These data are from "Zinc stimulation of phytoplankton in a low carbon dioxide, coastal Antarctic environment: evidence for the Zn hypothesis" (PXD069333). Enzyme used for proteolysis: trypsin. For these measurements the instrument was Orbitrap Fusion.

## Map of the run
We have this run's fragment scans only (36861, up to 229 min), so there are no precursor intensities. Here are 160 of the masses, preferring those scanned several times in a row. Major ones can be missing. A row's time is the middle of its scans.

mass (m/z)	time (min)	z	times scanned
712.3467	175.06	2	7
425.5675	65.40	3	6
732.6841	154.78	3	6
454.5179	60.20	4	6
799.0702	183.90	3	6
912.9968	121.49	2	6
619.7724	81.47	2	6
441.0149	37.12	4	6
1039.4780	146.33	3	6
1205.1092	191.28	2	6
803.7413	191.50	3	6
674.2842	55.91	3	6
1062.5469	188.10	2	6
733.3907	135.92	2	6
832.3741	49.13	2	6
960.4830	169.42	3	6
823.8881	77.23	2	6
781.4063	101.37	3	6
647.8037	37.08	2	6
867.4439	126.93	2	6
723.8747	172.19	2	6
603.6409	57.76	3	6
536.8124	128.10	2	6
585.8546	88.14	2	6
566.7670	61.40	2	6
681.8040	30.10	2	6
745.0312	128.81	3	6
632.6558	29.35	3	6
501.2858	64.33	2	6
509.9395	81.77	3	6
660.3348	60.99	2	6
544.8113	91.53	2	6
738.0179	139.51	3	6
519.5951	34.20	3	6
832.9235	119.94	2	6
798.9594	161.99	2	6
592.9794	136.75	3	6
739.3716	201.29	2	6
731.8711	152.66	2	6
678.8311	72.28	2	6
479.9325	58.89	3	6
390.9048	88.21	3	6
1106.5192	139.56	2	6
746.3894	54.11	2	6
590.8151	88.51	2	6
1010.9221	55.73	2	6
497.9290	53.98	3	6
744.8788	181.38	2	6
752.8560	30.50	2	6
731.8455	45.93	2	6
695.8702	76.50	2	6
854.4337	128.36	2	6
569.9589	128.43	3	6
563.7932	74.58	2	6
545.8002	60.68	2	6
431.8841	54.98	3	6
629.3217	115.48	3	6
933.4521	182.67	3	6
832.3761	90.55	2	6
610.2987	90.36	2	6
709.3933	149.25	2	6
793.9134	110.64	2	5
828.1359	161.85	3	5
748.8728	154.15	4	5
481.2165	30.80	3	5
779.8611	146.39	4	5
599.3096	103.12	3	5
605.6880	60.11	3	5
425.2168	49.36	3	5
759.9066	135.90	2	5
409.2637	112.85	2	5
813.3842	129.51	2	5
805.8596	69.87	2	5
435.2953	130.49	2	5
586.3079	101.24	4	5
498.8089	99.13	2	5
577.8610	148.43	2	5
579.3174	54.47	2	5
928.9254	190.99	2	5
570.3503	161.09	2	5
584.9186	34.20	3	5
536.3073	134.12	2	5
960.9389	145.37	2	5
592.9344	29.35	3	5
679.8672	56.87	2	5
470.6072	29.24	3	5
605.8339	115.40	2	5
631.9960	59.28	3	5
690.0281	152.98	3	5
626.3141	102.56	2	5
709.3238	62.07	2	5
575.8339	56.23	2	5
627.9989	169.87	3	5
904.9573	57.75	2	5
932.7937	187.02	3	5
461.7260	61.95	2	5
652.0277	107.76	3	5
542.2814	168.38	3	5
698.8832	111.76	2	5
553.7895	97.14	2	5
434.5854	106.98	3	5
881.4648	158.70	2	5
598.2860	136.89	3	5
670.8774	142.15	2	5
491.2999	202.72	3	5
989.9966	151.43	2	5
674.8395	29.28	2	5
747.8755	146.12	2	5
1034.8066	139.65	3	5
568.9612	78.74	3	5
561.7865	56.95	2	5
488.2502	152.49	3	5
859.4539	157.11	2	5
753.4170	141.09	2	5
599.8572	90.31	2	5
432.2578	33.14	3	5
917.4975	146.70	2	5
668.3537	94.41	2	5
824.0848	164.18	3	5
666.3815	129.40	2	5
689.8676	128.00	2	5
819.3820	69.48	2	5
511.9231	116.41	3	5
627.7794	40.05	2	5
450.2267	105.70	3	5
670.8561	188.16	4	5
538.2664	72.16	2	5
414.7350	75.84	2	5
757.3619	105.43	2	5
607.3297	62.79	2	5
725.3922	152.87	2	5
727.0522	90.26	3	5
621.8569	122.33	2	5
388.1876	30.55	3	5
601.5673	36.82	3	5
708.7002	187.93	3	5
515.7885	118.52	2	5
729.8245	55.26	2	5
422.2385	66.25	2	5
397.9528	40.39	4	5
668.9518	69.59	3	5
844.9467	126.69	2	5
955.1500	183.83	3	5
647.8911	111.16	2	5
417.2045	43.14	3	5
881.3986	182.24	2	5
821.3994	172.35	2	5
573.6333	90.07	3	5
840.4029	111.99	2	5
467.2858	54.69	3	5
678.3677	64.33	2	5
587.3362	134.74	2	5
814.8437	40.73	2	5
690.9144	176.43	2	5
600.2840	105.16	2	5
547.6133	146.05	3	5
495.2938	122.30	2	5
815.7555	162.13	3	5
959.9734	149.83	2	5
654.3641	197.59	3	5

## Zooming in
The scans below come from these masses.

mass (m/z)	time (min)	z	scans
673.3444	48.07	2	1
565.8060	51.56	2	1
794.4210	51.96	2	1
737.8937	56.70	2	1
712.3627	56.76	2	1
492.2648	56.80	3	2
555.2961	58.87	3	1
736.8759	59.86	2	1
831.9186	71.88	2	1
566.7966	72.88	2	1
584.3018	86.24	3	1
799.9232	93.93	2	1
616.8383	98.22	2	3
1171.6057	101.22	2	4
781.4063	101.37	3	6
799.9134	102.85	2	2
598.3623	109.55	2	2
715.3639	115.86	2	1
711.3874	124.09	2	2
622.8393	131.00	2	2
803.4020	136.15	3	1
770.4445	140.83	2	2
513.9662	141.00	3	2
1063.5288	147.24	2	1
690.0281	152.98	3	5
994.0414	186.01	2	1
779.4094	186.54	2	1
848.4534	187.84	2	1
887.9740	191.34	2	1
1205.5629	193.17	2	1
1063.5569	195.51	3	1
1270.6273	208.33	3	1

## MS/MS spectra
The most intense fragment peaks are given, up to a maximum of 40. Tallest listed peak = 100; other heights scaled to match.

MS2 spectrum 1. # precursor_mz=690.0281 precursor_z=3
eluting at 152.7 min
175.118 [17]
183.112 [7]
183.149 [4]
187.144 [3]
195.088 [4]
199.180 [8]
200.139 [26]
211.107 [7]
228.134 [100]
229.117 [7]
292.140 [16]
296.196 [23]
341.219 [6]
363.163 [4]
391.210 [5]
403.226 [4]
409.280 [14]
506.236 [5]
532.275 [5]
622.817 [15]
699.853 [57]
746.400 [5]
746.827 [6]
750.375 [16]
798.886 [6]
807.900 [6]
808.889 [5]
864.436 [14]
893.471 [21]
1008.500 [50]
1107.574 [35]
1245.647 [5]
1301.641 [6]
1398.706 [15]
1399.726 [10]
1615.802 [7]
Peak identities:
| m/z | ion |
|---|---|
| 175.118 | y1 |
| 403.226 | y3 |
| 532.275 | y4 |
| 746.400 | y6 |
| 893.471 | y7 |
| 1008.500 | y8 |
| 1107.574 | y9 |
| 622.817 | y10++ |
| 1301.641 | y11 |
| 1398.706 | y12 |
| 699.853 | y12++ |
| 750.375 | y13++ |
| 807.900 | y14++ |
| 864.436 | y15++ |
| 228.134 | b2 |
| 341.219 | b3 |
| 798.886 | y14-H2O++ |
| 211.107 | b2-NH3 |
| 200.139 | a2 |
| 195.088 | internal GH |
| 229.117 | internal ID |
| 292.140 | internal PGH |
| 391.210 | internal PGHV |
| 506.236 | internal PGHVD |
Assignment: INIIDTPGHVDFTLEVER
Confidence in the match: probable, 90%
Close rivals: INLIDTPGHVDFTLEVER, outside chance, 10%

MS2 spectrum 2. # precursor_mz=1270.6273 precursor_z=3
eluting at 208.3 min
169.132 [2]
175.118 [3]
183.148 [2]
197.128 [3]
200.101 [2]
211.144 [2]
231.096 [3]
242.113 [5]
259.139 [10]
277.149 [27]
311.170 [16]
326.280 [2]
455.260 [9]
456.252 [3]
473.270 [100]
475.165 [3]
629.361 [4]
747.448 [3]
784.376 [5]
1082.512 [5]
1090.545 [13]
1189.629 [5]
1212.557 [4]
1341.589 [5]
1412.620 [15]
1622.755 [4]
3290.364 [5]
Peak identities: no assignments
Assignment: unidentified

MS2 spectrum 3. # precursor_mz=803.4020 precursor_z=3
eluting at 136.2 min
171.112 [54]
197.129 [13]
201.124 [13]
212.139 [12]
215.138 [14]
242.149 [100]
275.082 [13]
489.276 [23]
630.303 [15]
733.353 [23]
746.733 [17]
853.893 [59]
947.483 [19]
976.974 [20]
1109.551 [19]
Peak identities:
| m/z | ion |
|---|---|
| 489.276 | y4 |
| 733.353 | y6 |
| 947.483 | y8 |
| 853.893 | y15++ |
| 976.974 | y17++ |
| 171.112 | b2 |
| 242.149 | b3 |
| 197.129 | internal IT-H2O |
| 215.138 | internal IT |
Assignment: GLAITFVSNDEDAKTLEDVQSR
Confidence in the match: probable, 90%
Close rivals: none found

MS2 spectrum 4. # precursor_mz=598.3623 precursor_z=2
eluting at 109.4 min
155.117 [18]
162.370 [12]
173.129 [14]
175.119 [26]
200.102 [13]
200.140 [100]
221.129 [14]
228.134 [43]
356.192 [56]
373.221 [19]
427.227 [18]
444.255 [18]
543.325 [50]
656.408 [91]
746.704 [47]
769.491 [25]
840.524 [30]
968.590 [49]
Peak identities:
| m/z | ion |
|---|---|
| 175.119 | y1 |
| 543.325 | y5 |
| 656.408 | y6 |
| 769.491 | y7 |
| 840.524 | y8 |
| 968.590 | y9 |
| 228.134 | b2 |
| 356.192 | b3 |
| 427.227 | b4 |
| 200.140 | a2 |
| 200.102 | internal QA |
Assignment: LNQALLLAPSR
Confidence in the match: uncertain, 60%
Close rivals: LQNALLLAPSR, outside chance, 15%

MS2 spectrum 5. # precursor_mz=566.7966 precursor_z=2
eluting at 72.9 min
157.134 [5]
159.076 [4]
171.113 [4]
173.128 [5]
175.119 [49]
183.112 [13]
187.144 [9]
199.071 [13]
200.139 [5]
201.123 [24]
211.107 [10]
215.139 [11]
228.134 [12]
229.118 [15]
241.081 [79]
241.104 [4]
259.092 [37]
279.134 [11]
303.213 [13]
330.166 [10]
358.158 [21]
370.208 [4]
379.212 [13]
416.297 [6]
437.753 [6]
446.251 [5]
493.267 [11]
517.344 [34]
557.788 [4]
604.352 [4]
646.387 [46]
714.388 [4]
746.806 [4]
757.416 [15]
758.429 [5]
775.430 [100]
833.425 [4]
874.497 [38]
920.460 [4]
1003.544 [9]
Peak identities:
| m/z | ion |
|---|---|
| 303.213 | y2 |
| 517.344 | y4 |
| 646.387 | y5 |
| 775.430 | y6 |
| 874.497 | y7 |
| 437.753 | y7++ |
| 1003.544 | y8 |
| 259.092 | b2 |
| 358.158 | b3 |
| 757.416 | y6-H2O |
| 379.212 | y6-H2O++ |
| 493.267 | y8-H2O++ |
| 241.081 | b2-H2O |
| 330.166 | a3 |
| 557.788 | precursor-H2O++ |
| 187.144 | internal LT-CO |
| 201.123 | internal EV-CO |
| 211.107 | internal EV-H2O |
| 215.139 | internal LT |
| 229.118 | internal EV |
Assignment: EEVEELTRK
Confidence in the match: probable, 95%
Close rivals: none found

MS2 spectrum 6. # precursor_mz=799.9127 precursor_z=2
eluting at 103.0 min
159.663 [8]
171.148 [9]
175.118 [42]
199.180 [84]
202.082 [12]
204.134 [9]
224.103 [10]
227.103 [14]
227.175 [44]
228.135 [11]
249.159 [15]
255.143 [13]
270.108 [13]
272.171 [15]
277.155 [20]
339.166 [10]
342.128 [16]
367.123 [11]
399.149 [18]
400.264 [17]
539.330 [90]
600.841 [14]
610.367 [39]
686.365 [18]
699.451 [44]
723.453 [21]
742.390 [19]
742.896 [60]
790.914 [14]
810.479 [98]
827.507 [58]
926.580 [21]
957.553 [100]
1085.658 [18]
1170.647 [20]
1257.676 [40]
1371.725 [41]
Peak identities:
| m/z | ion |
|---|---|
| 175.118 | y1 |
| 272.171 | y2 |
| 539.330 | y5 |
| 610.367 | y6 |
| 723.453 | y7 |
| 810.479 | y8 |
| 957.553 | y9 |
| 1085.658 | y10 |
| 600.841 | y11++ |
| 742.390 | y14++ |
| 270.108 | b3 |
| 399.149 | b4 |
| 255.143 | y2-NH3 |
| 790.914 | precursor-H2O++ |
| 227.103 | internal PE |
| 342.128 | internal PED |
Assignment: DGPEDKFSLAPVAPR
Confidence in the match: secure, 99%
Close rivals: none found

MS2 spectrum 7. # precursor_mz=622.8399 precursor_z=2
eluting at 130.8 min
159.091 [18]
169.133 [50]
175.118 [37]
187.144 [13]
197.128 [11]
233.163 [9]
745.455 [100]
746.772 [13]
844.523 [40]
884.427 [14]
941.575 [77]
Peak identities:
| m/z | ion |
|---|---|
| 175.118 | y1 |
| 745.455 | y7 |
| 844.523 | y8 |
| 941.575 | y9 |
| 169.133 | internal PV-CO |
| 197.128 | internal PV |
Assignment: DGMPVGLSVTLR
Confidence in the match: probable, 90%
Close rivals: none found

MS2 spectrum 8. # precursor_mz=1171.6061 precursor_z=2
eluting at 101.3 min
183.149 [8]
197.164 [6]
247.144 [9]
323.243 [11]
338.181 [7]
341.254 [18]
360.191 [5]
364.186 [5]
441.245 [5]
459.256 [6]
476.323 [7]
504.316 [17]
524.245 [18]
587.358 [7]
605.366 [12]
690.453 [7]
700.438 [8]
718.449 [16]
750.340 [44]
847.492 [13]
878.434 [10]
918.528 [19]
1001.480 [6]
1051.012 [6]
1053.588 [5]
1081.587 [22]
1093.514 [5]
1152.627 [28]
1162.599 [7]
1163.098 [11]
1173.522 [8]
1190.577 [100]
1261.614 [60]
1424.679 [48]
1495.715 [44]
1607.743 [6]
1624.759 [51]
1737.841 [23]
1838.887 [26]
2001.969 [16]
Peak identities:
| m/z | ion |
|---|---|
| 338.181 | y2 |
| 524.245 | y4 |
| 750.340 | y6 |
| 878.434 | y7 |
| 1190.577 | y10 |
| 1261.614 | y11 |
| 1424.679 | y12 |
| 1495.715 | y13 |
| 1624.759 | y14 |
| 1737.841 | y15 |
| 1838.887 | y16 |
| 1001.480 | y17++ |
| 1051.012 | y18++ |
| 341.254 | b3 |
| 504.316 | b4 |
| 605.366 | b5 |
| 718.449 | b6 |
| 847.492 | b7 |
| 918.528 | b8 |
| 1081.587 | b9 |
| 1152.627 | b10 |
| 1607.743 | y14-NH3 |
| 323.243 | b3-H2O |
| 587.358 | b5-H2O |
| 700.438 | b6-H2O |
| 476.323 | a4 |
| 690.453 | a6 |
| 1162.599 | precursor-H2O++ |
| 1163.098 | precursor-NH3++ |
| 364.186 | internal VYT |
| 441.245 | internal PSQK |
Assignment: KLVYTIEAYAPSQKPEGERY
Confidence in the match: secure, 99%
Close rivals: none found

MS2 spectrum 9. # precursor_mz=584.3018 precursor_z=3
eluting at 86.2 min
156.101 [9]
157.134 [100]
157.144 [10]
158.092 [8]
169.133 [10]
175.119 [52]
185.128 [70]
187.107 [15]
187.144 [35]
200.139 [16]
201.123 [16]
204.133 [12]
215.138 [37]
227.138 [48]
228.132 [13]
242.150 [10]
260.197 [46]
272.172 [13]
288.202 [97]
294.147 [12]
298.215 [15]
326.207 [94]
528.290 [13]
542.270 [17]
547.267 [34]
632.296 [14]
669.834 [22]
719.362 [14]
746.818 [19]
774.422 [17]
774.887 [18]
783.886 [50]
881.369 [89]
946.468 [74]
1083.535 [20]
Peak identities:
| m/z | ion |
|---|---|
| 175.119 | y1 |
| 272.172 | y2 |
| 528.290 | y5 |
| 774.422 | y7 |
| 946.468 | y9 |
| 1083.535 | y10 |
| 542.270 | y10++ |
| 669.834 | y13++ |
| 719.362 | y14++ |
| 783.886 | y15++ |
| 185.128 | b2 |
| 158.092 | y1-NH3 |
| 774.887 | y15-H2O++ |
| 157.134 | a2 |
| 200.139 | internal VQ-CO |
| 201.123 | internal VT |
| 228.132 | internal VQ |
Assignment: ALEVTGPHGDFVQGAPR
Confidence in the match: secure, 99%
Close rivals: none found

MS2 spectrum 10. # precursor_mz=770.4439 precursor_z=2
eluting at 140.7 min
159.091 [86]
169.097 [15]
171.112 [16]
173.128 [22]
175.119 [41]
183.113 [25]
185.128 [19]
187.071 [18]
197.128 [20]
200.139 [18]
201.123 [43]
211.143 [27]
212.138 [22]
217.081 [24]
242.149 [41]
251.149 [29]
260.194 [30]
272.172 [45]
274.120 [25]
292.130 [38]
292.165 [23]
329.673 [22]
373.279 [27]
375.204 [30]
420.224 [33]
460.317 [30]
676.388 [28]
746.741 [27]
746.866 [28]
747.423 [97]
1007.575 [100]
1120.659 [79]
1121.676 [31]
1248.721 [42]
Peak identities:
| m/z | ion |
|---|---|
| 260.194 | y2 |
| 373.279 | y3 |
| 460.317 | y4 |
| 676.388 | y6 |
| 747.423 | y7 |
| 1007.575 | y9 |
| 1120.659 | y10 |
| 1248.721 | y11 |
| 292.165 | b2 |
| 420.224 | b3 |
| 173.128 | internal SL-CO |
| 183.113 | internal SL-H2O |
| 185.128 | internal LA |
| 201.123 | internal SL |
| 217.081 | internal SE |
| 242.149 | internal QI |
| 292.130 | internal YQ |
Assignment: KYQIFLASESLIK
Confidence in the match: secure, 99%
Close rivals: none found

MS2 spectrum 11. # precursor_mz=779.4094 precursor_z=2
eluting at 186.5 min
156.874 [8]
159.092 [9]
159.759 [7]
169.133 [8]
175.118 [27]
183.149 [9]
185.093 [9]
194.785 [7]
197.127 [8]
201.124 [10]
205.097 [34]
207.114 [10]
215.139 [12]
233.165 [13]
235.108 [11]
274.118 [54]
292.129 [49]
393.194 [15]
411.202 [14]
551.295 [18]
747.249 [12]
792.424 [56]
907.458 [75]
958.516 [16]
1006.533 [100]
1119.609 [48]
Peak identities:
| m/z | ion |
|---|---|
| 175.118 | y1 |
| 551.295 | y4 |
| 792.424 | y6 |
| 907.458 | y7 |
| 1006.533 | y8 |
| 1119.609 | y9 |
| 205.097 | b2 |
| 292.129 | b3 |
| 274.118 | b3-H2O |
| 197.127 | internal LT-H2O |
| 207.114 | internal SF-CO |
| 215.139 | internal LT |
| 235.108 | internal SF |
Assignment: FGSFIVDQLTQFR
Confidence in the match: secure, 99%
Close rivals: none found

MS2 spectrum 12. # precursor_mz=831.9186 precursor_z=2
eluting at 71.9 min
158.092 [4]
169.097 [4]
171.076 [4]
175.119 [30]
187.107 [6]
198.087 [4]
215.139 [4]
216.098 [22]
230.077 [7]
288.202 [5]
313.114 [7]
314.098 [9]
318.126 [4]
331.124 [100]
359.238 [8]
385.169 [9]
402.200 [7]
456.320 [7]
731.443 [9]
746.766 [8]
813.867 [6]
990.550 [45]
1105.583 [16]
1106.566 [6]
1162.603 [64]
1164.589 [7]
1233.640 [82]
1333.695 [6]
Peak identities:
| m/z | ion |
|---|---|
| 175.119 | y1 |
| 359.238 | y3 |
| 731.443 | y7 |
| 990.550 | y10 |
| 1105.583 | y11 |
| 1162.603 | y12 |
| 1233.640 | y13 |
| 216.098 | b2 |
| 331.124 | b3 |
| 158.092 | y1-NH3 |
| 198.087 | b2-H2O |
| 313.114 | b3-H2O |
| 314.098 | b3-NH3 |
| 230.077 | internal ND |
Assignment: TNDVAGDGTTTATVLAR
Confidence in the match: secure, 99%
Close rivals: none found

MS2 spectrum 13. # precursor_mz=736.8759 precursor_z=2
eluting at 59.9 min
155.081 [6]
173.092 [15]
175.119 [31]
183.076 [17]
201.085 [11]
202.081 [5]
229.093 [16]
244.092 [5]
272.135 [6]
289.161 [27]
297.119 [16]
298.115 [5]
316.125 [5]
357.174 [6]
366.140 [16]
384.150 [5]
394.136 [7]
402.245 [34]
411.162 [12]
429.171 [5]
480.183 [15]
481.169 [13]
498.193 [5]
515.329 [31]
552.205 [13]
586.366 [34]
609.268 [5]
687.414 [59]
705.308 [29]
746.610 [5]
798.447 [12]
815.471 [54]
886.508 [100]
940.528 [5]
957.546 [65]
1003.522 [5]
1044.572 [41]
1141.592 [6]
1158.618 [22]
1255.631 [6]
Peak identities:
| m/z | ion |
|---|---|
| 175.119 | y1 |
| 289.161 | y2 |
| 402.245 | y3 |
| 515.329 | y4 |
| 586.366 | y5 |
| 687.414 | y6 |
| 815.471 | y7 |
| 886.508 | y8 |
| 957.546 | y9 |
| 1044.572 | y10 |
| 1158.618 | y11 |
| 201.085 | b2 |
| 429.171 | b4 |
| 272.135 | y2-NH3 |
| 798.447 | y7-NH3 |
| 1141.592 | y11-NH3 |
| 1255.631 | y12-NH3 |
| 183.076 | b2-H2O |
| 297.119 | b3-H2O |
| 411.162 | b4-H2O |
| 498.193 | b5-H2O |
| 173.092 | a2 |
| 202.081 | internal NS |
| 229.093 | internal NN |
| 298.115 | internal NNS-H2O |
| 316.125 | internal NNS |
Assignment: EANNSAAQTALLNR
Confidence in the match: secure, 99%
Close rivals: none found

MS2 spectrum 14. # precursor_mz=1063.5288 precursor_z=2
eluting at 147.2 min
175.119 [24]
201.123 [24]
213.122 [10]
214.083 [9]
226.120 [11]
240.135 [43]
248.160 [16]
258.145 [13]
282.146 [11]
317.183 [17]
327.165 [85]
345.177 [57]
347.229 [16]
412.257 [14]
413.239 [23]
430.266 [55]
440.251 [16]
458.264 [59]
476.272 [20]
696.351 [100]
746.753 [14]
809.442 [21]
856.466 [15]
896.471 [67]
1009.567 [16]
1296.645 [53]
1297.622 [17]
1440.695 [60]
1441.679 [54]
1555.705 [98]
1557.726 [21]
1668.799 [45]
Peak identities:
| m/z | ion |
|---|---|
| 248.160 | y2 |
| 347.229 | y3 |
| 476.272 | y4 |
| 696.351 | y6 |
| 809.442 | y7 |
| 896.471 | y8 |
| 1009.567 | y9 |
| 1296.645 | y12 |
| 1440.695 | y14 |
| 1555.705 | y15 |
| 1668.799 | y16 |
| 201.123 | b2 |
| 258.145 | b3 |
| 345.177 | b4 |
| 458.264 | b5 |
| 240.135 | b3-H2O |
| 327.165 | b4-H2O |
| 440.251 | b5-H2O |
| 317.183 | a4 |
| 430.266 | a5 |
Assignment: LSGSLIDGSGDDLSLGYEVTK
Confidence in the match: secure, 99%
Close rivals: none found

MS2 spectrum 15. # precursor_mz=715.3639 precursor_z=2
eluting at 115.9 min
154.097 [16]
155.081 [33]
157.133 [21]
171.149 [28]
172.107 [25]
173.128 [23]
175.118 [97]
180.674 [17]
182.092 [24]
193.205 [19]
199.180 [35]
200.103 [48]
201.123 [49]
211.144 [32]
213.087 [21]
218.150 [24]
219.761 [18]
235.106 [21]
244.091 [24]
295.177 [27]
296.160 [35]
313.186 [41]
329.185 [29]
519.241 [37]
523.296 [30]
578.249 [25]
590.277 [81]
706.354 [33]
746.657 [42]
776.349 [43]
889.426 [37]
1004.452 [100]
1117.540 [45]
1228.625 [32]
Peak identities:
| m/z | ion |
|---|---|
| 218.150 | y2 |
| 519.241 | y5 |
| 590.277 | y6 |
| 776.349 | y8 |
| 889.426 | y9 |
| 1004.452 | y10 |
| 1117.540 | y11 |
| 200.103 | b2 |
| 313.186 | b3 |
| 201.123 | y2-NH3 |
| 329.185 | y3-H2O |
| 182.092 | b2-H2O |
| 295.177 | b3-H2O |
| 296.160 | b3-NH3 |
| 172.107 | a2 |
| 706.354 | precursor-H2O++ |
| 244.091 | internal DAG |
Assignment: QALLDLADAGDEAK
Confidence in the match: secure, 99%
Close rivals: none found

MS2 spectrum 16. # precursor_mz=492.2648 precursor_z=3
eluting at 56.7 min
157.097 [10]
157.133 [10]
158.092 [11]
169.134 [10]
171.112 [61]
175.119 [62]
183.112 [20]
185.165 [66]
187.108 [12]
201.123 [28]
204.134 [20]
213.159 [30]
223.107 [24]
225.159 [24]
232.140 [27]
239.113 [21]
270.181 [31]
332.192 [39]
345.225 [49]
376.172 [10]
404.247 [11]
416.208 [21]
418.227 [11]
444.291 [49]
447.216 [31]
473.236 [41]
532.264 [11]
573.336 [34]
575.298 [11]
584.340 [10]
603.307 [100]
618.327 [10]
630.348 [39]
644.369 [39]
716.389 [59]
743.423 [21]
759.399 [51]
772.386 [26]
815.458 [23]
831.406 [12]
Peak identities:
| m/z | ion |
|---|---|
| 175.119 | y1 |
| 232.140 | y2 |
| 345.225 | y3 |
| 444.291 | y4 |
| 573.336 | y5 |
| 644.369 | y6 |
| 759.399 | y7 |
| 157.097 | b2 |
| 532.264 | b5 |
| 603.307 | b6 |
| 716.389 | b7 |
| 831.406 | b8 |
| 416.208 | b8++ |
| 158.092 | y1-NH3 |
| 171.112 | internal LG |
| 183.112 | internal VT-H2O |
| 185.165 | internal VL-CO |
| 201.123 | internal VT |
| 213.159 | internal VL |
| 239.113 | internal TH |
| 270.181 | internal VLG |
| 376.172 | internal THH |
Assignment: GVTHHAIDAEVLGR
Confidence in the match: secure, 99%
Close rivals: none found

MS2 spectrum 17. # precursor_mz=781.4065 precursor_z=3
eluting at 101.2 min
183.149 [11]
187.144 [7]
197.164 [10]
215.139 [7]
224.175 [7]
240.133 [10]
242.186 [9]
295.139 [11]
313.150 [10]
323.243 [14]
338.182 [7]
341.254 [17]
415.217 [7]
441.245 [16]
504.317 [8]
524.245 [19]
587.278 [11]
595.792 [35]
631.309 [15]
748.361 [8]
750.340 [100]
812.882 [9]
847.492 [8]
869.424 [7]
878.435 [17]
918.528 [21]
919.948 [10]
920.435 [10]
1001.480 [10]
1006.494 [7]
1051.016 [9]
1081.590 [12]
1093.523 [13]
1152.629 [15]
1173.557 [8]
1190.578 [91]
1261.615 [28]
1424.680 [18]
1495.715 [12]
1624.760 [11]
The same neutral mass as scan 8, at another charge and at about the same time. Recurring here: scan 8's y7, y10, y11, y12, y13, y14, y17++ and y18++.
Peak identities:
| m/z | ion |
|---|---|
| 338.182 | y2 |
| 524.245 | y4 |
| 750.340 | y6 |
| 878.435 | y7 |
| 1006.494 | y8 |
| 1093.523 | y9 |
| 1190.578 | y10 |
| 595.792 | y10++ |
| 1261.615 | y11 |
| 631.309 | y11++ |
| 1424.680 | y12 |
| 1495.715 | y13 |
| 748.361 | y13++ |
| 1624.760 | y14 |
| 812.882 | y14++ |
| 869.424 | y15++ |
| 919.948 | y16++ |
| 1001.480 | y17++ |
| 1051.016 | y18++ |
| 242.186 | b2 |
| 341.254 | b3 |
| 504.317 | b4 |
| 847.492 | b7 |
| 918.528 | b8 |
| 1081.590 | b9 |
| 1152.629 | b10 |
| 1173.557 | y10-NH3 |
| 587.278 | y10-NH3++ |
| 224.175 | b2-H2O |
| 323.243 | b3-H2O |
| 187.144 | internal TI-CO |
| 215.139 | internal TI |
| 295.139 | internal PSQ-H2O |
| 313.150 | internal PSQ |
| 415.217 | internal TIEA |
| 441.245 | internal PSQK |
Assignment: KLVYTIEAYAPSQKPEGERY
Confidence in the match: secure, 99%
Close rivals: none found

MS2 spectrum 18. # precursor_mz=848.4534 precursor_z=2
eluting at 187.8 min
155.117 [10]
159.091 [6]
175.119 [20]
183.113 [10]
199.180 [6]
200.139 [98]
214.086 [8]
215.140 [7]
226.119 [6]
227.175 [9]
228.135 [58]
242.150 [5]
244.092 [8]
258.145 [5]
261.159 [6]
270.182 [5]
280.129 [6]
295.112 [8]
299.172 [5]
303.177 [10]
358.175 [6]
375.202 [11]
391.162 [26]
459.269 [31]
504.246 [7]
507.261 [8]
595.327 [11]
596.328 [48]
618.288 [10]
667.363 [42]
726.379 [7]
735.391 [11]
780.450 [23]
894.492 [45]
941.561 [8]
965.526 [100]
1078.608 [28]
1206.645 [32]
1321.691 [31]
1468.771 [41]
Peak identities:
| m/z | ion |
|---|---|
| 175.119 | y1 |
| 303.177 | y2 |
| 459.269 | y4 |
| 596.328 | y5 |
| 667.363 | y6 |
| 780.450 | y7 |
| 894.492 | y8 |
| 965.526 | y9 |
| 1078.608 | y10 |
| 1321.691 | y12 |
| 1468.771 | y13 |
| 228.135 | b2 |
| 375.202 | b3 |
| 618.288 | b5 |
| 595.327 | y11-NH3++ |
| 726.379 | y13-NH3++ |
| 358.175 | b3-NH3 |
| 200.139 | a2 |
| 242.150 | internal QI |
| 244.092 | internal DQ |
| 261.159 | internal IF |
| 299.172 | internal IAN |
| 391.162 | internal FDQ |
| 504.246 | internal IFDQ |
Assignment: NIFDQIANLAHGVQR
Confidence in the match: secure, 99%
Close rivals: none found

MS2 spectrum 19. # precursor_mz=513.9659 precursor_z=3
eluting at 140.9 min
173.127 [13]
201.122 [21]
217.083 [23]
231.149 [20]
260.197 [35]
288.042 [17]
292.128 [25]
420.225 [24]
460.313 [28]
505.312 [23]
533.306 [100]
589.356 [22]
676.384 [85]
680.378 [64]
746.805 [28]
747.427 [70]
Same neutral mass as scan 10, in a different charge state and at about the same time. The peaks in common include that scan's b3, y2, y4, y6 and y7.
Peak identities:
| m/z | ion |
|---|---|
| 260.197 | y2 |
| 460.313 | y4 |
| 589.356 | y5 |
| 676.384 | y6 |
| 747.427 | y7 |
| 420.225 | b3 |
| 533.306 | b4 |
| 680.378 | b5 |
| 505.312 | a4 |
| 173.127 | internal SL-CO |
| 201.122 | internal SL |
| 217.083 | internal SE |
| 292.128 | internal YQ |
Assignment: KYQIFLASESLIK
Confidence in the match: secure, 99%
Close rivals: none found

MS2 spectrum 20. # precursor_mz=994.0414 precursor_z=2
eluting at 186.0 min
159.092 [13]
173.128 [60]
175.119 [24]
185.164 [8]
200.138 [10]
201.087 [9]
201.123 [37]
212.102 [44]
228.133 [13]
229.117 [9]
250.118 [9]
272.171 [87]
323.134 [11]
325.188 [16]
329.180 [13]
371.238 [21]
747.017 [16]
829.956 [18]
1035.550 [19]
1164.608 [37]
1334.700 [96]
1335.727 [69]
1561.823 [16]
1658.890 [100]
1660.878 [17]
Peak identities:
| m/z | ion |
|---|---|
| 175.119 | y1 |
| 272.171 | y2 |
| 371.238 | y3 |
| 1035.550 | y8 |
| 1164.608 | y9 |
| 1334.700 | y11 |
| 1561.823 | y13 |
| 1658.890 | y14 |
| 829.956 | y14++ |
| 201.123 | b2 |
| 329.180 | b3 |
| 173.128 | a2 |
| 200.138 | internal VQ-CO |
| 212.102 | internal PN |
| 228.133 | internal VQ |
| 325.188 | internal VQP |
Assignment: TVQPNIGLEQEFFLVPR
Confidence in the match: secure, 99%
Close rivals: none found

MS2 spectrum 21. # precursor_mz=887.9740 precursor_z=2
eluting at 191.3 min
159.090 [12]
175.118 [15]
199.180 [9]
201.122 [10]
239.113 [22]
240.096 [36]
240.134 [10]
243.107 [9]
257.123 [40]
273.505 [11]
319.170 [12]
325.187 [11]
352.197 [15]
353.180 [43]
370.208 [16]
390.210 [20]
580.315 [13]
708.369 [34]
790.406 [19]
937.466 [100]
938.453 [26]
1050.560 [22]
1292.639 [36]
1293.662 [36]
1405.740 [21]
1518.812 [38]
Peak identities:
| m/z | ion |
|---|---|
| 175.118 | y1 |
| 319.170 | y3 |
| 390.210 | y4 |
| 790.406 | y8 |
| 937.466 | y9 |
| 1050.560 | y10 |
| 1292.639 | y12 |
| 1405.740 | y13 |
| 1518.812 | y14 |
| 257.123 | b2 |
| 370.208 | b3 |
| 239.113 | b2-H2O |
| 240.096 | b2-NH3 |
| 352.197 | b3-H2O |
| 353.180 | b3-NH3 |
| 580.315 | b5-NH3 |
| 708.369 | b6-NH3 |
| 243.107 | internal NQ |
Assignment: QQILNQIFGTLEAGSR
Confidence in the match: secure, 99%
Close rivals: none found

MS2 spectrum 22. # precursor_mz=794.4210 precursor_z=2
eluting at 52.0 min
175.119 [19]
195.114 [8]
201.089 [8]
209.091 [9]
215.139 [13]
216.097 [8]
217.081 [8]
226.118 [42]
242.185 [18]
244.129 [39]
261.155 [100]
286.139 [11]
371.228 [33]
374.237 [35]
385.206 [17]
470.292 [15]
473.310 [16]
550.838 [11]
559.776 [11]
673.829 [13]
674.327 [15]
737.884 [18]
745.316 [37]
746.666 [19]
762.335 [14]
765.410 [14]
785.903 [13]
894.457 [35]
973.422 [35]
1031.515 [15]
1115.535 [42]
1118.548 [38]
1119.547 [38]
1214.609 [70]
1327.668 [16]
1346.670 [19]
Peak identities:
| m/z | ion |
|---|---|
| 261.155 | y2 |
| 374.237 | y3 |
| 473.310 | y4 |
| 1346.670 | y11 |
| 673.829 | y11++ |
| 737.884 | y12++ |
| 242.185 | b2 |
| 371.228 | b3 |
| 1115.535 | b9 |
| 1214.609 | b10 |
| 1327.668 | b11 |
| 244.129 | y2-NH3 |
| 785.903 | precursor-NH3++ |
| 674.327 | y11++ M+1 |
Assignment: IKEQFNAHM(ox)VLNK
Confidence in the match: uncertain, 45%
Close rivals: IKEQFNAH(ox)MVLNK, outside chance, 25%

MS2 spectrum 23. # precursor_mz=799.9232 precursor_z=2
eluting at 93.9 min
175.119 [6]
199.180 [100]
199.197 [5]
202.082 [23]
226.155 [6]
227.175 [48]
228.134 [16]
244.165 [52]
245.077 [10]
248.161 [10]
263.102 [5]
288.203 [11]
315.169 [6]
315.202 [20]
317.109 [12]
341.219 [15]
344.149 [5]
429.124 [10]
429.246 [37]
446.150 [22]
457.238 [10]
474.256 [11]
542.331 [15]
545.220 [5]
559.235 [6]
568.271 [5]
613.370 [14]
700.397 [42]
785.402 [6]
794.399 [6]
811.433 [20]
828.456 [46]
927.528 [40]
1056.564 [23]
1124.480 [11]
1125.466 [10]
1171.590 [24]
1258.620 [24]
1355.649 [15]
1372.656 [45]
Peak identities:
| m/z | ion |
|---|---|
| 244.165 | y2 |
| 315.202 | y3 |
| 429.246 | y4 |
| 542.331 | y5 |
| 613.370 | y6 |
| 700.397 | y7 |
| 828.456 | y8 |
| 927.528 | y9 |
| 1056.564 | y10 |
| 1171.590 | y11 |
| 1258.620 | y12 |
| 1372.656 | y13 |
| 227.175 | b2 |
| 341.219 | b3 |
| 226.155 | y2-H2O |
| 811.433 | y8-NH3 |
| 1355.649 | y13-NH3 |
| 199.180 | a2 |
| 202.082 | internal NS |
| 228.134 | internal IN |
| 245.077 | internal DE |
| 317.109 | internal NSD |
| 446.150 | internal NSDE |
Assignment: IINSDEVQSALNAPK
Confidence in the match: favoured, 75%
Close rivals: none found

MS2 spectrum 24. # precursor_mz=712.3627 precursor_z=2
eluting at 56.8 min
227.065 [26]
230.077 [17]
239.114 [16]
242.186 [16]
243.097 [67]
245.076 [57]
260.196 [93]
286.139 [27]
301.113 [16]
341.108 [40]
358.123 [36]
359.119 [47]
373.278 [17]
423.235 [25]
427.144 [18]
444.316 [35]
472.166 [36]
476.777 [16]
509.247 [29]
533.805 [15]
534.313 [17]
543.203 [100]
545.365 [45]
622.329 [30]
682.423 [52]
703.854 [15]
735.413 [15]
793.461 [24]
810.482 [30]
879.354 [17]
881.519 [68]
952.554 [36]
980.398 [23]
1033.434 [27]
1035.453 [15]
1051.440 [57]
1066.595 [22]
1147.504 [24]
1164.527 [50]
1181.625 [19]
Peak identities:
| m/z | ion |
|---|---|
| 260.196 | y2 |
| 373.278 | y3 |
| 444.316 | y4 |
| 545.365 | y5 |
| 682.423 | y6 |
| 810.482 | y7 |
| 881.519 | y8 |
| 952.554 | y9 |
| 476.777 | y9++ |
| 1066.595 | y10 |
| 533.805 | y10++ |
| 1181.625 | y11 |
| 243.097 | b2 |
| 358.123 | b3 |
| 472.166 | b4 |
| 543.203 | b5 |
| 879.354 | b8 |
| 980.398 | b9 |
| 1051.440 | b10 |
| 1164.527 | b11 |
| 242.186 | y2-H2O |
| 793.461 | y7-NH3 |
| 1033.434 | b10-H2O |
| 1147.504 | b11-NH3 |
| 227.065 | internal ED-H2O |
| 230.077 | internal DN |
| 239.114 | internal HT |
| 245.076 | internal ED |
| 301.113 | internal DNA |
| 341.108 | internal EDN-H2O |
| 359.119 | internal EDN |
| 423.235 | internal HTAI |
Assignment: (ac)-AEDNAAQHTAIIK
Confidence in the match: secure, 99%
Close rivals: none found

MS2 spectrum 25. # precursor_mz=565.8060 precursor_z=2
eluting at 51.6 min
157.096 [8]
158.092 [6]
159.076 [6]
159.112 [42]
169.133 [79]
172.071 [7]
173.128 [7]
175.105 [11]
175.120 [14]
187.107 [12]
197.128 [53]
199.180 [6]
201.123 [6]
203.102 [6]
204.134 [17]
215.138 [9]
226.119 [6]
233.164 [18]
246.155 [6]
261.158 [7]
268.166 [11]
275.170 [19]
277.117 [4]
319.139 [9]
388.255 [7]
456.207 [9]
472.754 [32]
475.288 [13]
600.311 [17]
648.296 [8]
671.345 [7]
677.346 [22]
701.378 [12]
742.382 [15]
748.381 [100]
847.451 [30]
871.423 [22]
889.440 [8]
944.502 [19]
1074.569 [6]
Peak identities:
| m/z | ion |
|---|---|
| 204.134 | y2 |
| 275.170 | y3 |
| 388.255 | y4 |
| 475.288 | y5 |
| 677.346 | y7 |
| 748.381 | y8 |
| 847.451 | y9 |
| 944.502 | y10 |
| 472.754 | y10++ |
| 187.107 | b2 |
| 159.112 | a2 |
| 159.076 | internal AS |
| 169.133 | internal VP-CO |
| 173.128 | internal SL-CO |
| 197.128 | internal VP |
| 201.123 | internal SL |
| 268.166 | internal PVA |
Assignment: SVPVASDSLAGK
Confidence in the match: secure, 99%
Close rivals: none found

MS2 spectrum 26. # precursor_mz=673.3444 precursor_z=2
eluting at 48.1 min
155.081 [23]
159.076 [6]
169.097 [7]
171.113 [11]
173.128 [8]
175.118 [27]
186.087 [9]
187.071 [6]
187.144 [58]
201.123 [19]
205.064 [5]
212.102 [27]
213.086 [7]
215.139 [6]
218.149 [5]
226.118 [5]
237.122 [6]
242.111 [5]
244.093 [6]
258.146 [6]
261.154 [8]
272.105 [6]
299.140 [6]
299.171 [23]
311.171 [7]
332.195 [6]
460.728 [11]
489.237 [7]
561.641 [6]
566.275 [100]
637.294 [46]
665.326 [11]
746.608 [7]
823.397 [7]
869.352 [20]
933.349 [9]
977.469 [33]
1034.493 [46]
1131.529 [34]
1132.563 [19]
Peak identities:
| m/z | ion |
|---|---|
| 218.149 | y2 |
| 637.294 | y6 |
| 823.397 | y8 |
| 460.728 | y9++ |
| 977.469 | y10 |
| 489.237 | y10++ |
| 1034.493 | y11 |
| 1131.529 | y12 |
| 566.275 | y12++ |
| 215.139 | b2 |
| 201.123 | y2-NH3 |
| 187.144 | a2 |
| 155.081 | internal PG |
| 171.113 | internal VA |
| 212.102 | internal PGG |
| 242.111 | internal GPS |
| 258.146 | internal SVA |
Assignment: TIPGGPSVAC(cam)STAK
Confidence in the match: probable, 95%
Close rivals: none found

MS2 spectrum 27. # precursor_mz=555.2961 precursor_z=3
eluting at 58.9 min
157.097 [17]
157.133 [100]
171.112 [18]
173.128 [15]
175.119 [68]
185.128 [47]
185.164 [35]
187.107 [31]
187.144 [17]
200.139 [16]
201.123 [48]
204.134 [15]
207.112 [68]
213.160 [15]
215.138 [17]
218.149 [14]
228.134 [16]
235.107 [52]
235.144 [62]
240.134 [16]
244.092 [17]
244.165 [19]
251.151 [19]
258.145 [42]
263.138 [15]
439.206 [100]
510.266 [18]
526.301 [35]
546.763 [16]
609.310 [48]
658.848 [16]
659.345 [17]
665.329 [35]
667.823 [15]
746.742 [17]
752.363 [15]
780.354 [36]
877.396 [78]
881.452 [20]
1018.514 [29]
Peak identities:
| m/z | ion |
|---|---|
| 526.301 | y4 |
| 881.452 | y7 |
| 1018.514 | y8 |
| 609.310 | y10++ |
| 658.848 | y11++ |
| 185.128 | b2 |
| 258.145 | y2-H2O |
| 157.133 | a2 |
| 659.345 | y11++ M+1 |
Assignment: LAYVAQHAFHHLEK
Confidence in the match: uncertain, 45%
Close rivals: IAYVAQHAFHHLEK, uncertain, 45%

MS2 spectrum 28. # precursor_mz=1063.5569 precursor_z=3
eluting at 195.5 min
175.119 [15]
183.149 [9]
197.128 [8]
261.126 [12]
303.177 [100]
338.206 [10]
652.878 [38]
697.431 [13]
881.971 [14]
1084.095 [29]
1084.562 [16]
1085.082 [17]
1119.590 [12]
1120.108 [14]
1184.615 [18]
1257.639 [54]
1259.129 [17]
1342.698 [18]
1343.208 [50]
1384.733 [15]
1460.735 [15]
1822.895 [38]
Peak identities:
| m/z | ion |
|---|---|
| 175.119 | y1 |
| 303.177 | y3 |
| 697.431 | y7 |
| 1084.095 | y20++ |
| 1119.590 | y21++ |
| 1257.639 | y23++ |
| 1342.698 | y25++ |
| 338.206 | b3-H2O |
| 261.126 | internal LM(ox) |
| 1343.208 | y25++ M+1 |
Assignment: ELLM(ox)GIFEAGFERPSPIQEESIPIALAGR picked at isotope +2
Confidence in the match: probable, 90%
Close rivals: none found

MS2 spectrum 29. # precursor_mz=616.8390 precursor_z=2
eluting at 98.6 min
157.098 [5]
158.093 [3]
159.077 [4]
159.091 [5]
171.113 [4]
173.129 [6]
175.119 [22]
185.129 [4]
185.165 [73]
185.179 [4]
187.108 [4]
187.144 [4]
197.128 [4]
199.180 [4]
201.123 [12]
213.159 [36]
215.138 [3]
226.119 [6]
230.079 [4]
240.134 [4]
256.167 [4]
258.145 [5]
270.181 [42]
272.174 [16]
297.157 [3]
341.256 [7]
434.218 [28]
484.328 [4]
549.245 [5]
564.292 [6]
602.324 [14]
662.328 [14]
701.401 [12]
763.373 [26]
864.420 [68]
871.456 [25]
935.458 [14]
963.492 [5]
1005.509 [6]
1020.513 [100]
Peak identities:
| m/z | ion |
|---|---|
| 175.119 | y1 |
| 434.218 | y3 |
| 549.245 | y4 |
| 662.328 | y5 |
| 763.373 | y6 |
| 864.420 | y7 |
| 963.492 | y8 |
| 1020.513 | y9 |
| 213.159 | b2 |
| 270.181 | b3 |
| 158.093 | y1-NH3 |
| 185.165 | a2 |
| 157.098 | internal VG |
| 173.129 | internal VT-CO |
| 187.144 | internal TL-CO |
| 197.128 | internal TL-H2O |
| 201.123 | internal VT |
| 215.138 | internal TL |
| 240.134 | internal GVT-H2O |
| 256.167 | internal VGV |
| 258.145 | internal GVT |
Assignment: IVGVTTLDC(cam)VR
Confidence in the match: secure, 99%
Close rivals: none found

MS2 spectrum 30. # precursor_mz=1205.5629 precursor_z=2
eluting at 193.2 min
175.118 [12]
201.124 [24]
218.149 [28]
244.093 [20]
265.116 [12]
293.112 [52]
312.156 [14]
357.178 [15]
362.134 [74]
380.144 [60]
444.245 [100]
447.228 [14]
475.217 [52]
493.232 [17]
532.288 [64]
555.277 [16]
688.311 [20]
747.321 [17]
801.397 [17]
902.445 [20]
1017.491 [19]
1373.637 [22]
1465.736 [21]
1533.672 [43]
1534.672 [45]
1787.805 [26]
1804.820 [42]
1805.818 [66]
Peak identities:
| m/z | ion |
|---|---|
| 218.149 | y2 |
| 444.245 | y4 |
| 688.311 | y6 |
| 801.397 | y7 |
| 902.445 | y8 |
| 1373.637 | y12 |
| 1533.672 | y13 |
| 1804.820 | y16 |
| 293.112 | b2 |
| 380.144 | b3 |
| 493.232 | b4 |
| 201.124 | y2-NH3 |
| 555.277 | y5-H2O |
| 1787.805 | y16-NH3 |
| 362.134 | b3-H2O |
| 475.217 | b4-H2O |
| 265.116 | a2 |
| 244.093 | internal EN |
| 357.178 | internal ENL |
| 1534.672 | y13 M+1 |
| 1805.818 | y16 M+1 |
Assignment: YESIIGTLC(cam)ENLDTLDEPEAK
Confidence in the match: probable, 90%
Close rivals: none found

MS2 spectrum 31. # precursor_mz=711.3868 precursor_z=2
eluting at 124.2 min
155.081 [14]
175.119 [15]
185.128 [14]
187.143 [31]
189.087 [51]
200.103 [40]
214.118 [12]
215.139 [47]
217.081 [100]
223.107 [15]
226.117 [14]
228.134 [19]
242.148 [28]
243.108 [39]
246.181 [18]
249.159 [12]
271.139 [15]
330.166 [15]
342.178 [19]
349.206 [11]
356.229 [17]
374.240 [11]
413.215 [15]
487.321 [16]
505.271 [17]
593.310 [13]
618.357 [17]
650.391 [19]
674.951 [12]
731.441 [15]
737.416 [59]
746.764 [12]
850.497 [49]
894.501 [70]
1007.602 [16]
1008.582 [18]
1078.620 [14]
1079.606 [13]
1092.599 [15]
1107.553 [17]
Peak identities:
| m/z | ion |
|---|---|
| 246.181 | y2 |
| 374.240 | y3 |
| 487.321 | y4 |
| 650.391 | y5 |
| 737.416 | y6 |
| 850.497 | y7 |
| 1092.599 | y9 |
| 217.081 | b2 |
| 330.166 | b3 |
| 356.229 | y3-H2O |
| 189.087 | a2 |
Assignment: SELNQLSYLQVK
Confidence in the match: secure, 99%
Close rivals: none found

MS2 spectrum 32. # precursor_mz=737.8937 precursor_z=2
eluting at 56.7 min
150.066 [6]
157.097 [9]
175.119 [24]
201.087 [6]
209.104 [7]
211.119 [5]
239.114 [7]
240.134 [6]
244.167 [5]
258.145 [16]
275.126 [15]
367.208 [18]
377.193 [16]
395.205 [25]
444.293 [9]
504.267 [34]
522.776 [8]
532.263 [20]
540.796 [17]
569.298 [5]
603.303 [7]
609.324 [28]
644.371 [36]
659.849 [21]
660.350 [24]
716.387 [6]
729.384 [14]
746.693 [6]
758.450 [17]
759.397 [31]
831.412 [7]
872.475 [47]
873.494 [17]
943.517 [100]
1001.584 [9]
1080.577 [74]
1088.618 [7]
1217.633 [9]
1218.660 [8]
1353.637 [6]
Same neutral mass as scan 16, in a different charge state and at about the same time. Shared peaks include scan 16's b5, b6, b7, b8, y1, y4, y6 and y7.
Peak identities:
| m/z | ion |
|---|---|
| 175.119 | y1 |
| 444.293 | y4 |
| 644.371 | y6 |
| 759.397 | y7 |
| 872.475 | y8 |
| 943.517 | y9 |
| 1080.577 | y10 |
| 540.796 | y10++ |
| 1217.633 | y11 |
| 609.324 | y11++ |
| 659.849 | y12++ |
| 157.097 | b2 |
| 258.145 | b3 |
| 395.205 | b4 |
| 532.263 | b5 |
| 603.303 | b6 |
| 716.387 | b7 |
| 831.412 | b8 |
| 240.134 | b3-H2O |
| 377.193 | b4-H2O |
| 367.208 | a4 |
| 504.267 | a5 |
| 729.384 | precursor-NH3++ |
| 201.087 | internal AE |
| 209.104 | internal HA |
| 211.119 | internal TH-CO |
| 239.114 | internal TH |
| 275.126 | internal HH |
| 660.350 | y12++ M+1 |
Assignment: GVTHHAIDAEVLGR
Confidence in the match: secure, 99%
Close rivals: none found

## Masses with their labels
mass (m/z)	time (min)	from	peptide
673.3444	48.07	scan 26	TIPGGPSVAC(cam)STAK
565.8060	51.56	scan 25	SVPVASDSLAGK
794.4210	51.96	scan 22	IKEQFNAHM(ox)VLNK (only a guess)
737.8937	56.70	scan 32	GVTHHAIDAEVLGR
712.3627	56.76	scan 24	(ac)-AEDNAAQHTAIIK
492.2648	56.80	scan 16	GVTHHAIDAEVLGR
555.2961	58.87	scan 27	LAYVAQHAFHHLEK (I or L uncertain)
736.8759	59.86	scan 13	EANNSAAQTALLNR
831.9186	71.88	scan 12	TNDVAGDGTTTATVLAR
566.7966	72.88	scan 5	EEVEELTRK
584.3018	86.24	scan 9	ALEVTGPHGDFVQGAPR
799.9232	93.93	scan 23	IINSDEVQSALNAPK (uncertain)
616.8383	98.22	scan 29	IVGVTTLDC(cam)VR
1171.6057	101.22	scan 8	KLVYTIEAYAPSQKPEGERY
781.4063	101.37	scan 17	KLVYTIEAYAPSQKPEGERY
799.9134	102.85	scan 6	DGPEDKFSLAPVAPR
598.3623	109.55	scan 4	LNQALLLAPSR (uncertain)
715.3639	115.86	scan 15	QALLDLADAGDEAK
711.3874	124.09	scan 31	SELNQLSYLQVK
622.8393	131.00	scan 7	DGMPVGLSVTLR
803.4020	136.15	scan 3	GLAITFVSNDEDAKTLEDVQSR
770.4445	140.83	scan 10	KYQIFLASESLIK
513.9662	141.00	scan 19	KYQIFLASESLIK
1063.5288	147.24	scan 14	LSGSLIDGSGDDLSLGYEVTK
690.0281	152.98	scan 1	INIIDTPGHVDFTLEVER
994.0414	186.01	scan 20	TVQPNIGLEQEFFLVPR
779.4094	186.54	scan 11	FGSFIVDQLTQFR
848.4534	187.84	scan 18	NIFDQIANLAHGVQR
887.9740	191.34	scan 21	QQILNQIFGTLEAGSR
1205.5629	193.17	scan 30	YESIIGTLC(cam)ENLDTLDEPEAK
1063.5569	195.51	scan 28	ELLM(ox)GIFEAGFERPSPIQEESIPIALAGR picked at isotope +2
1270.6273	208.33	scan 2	unknown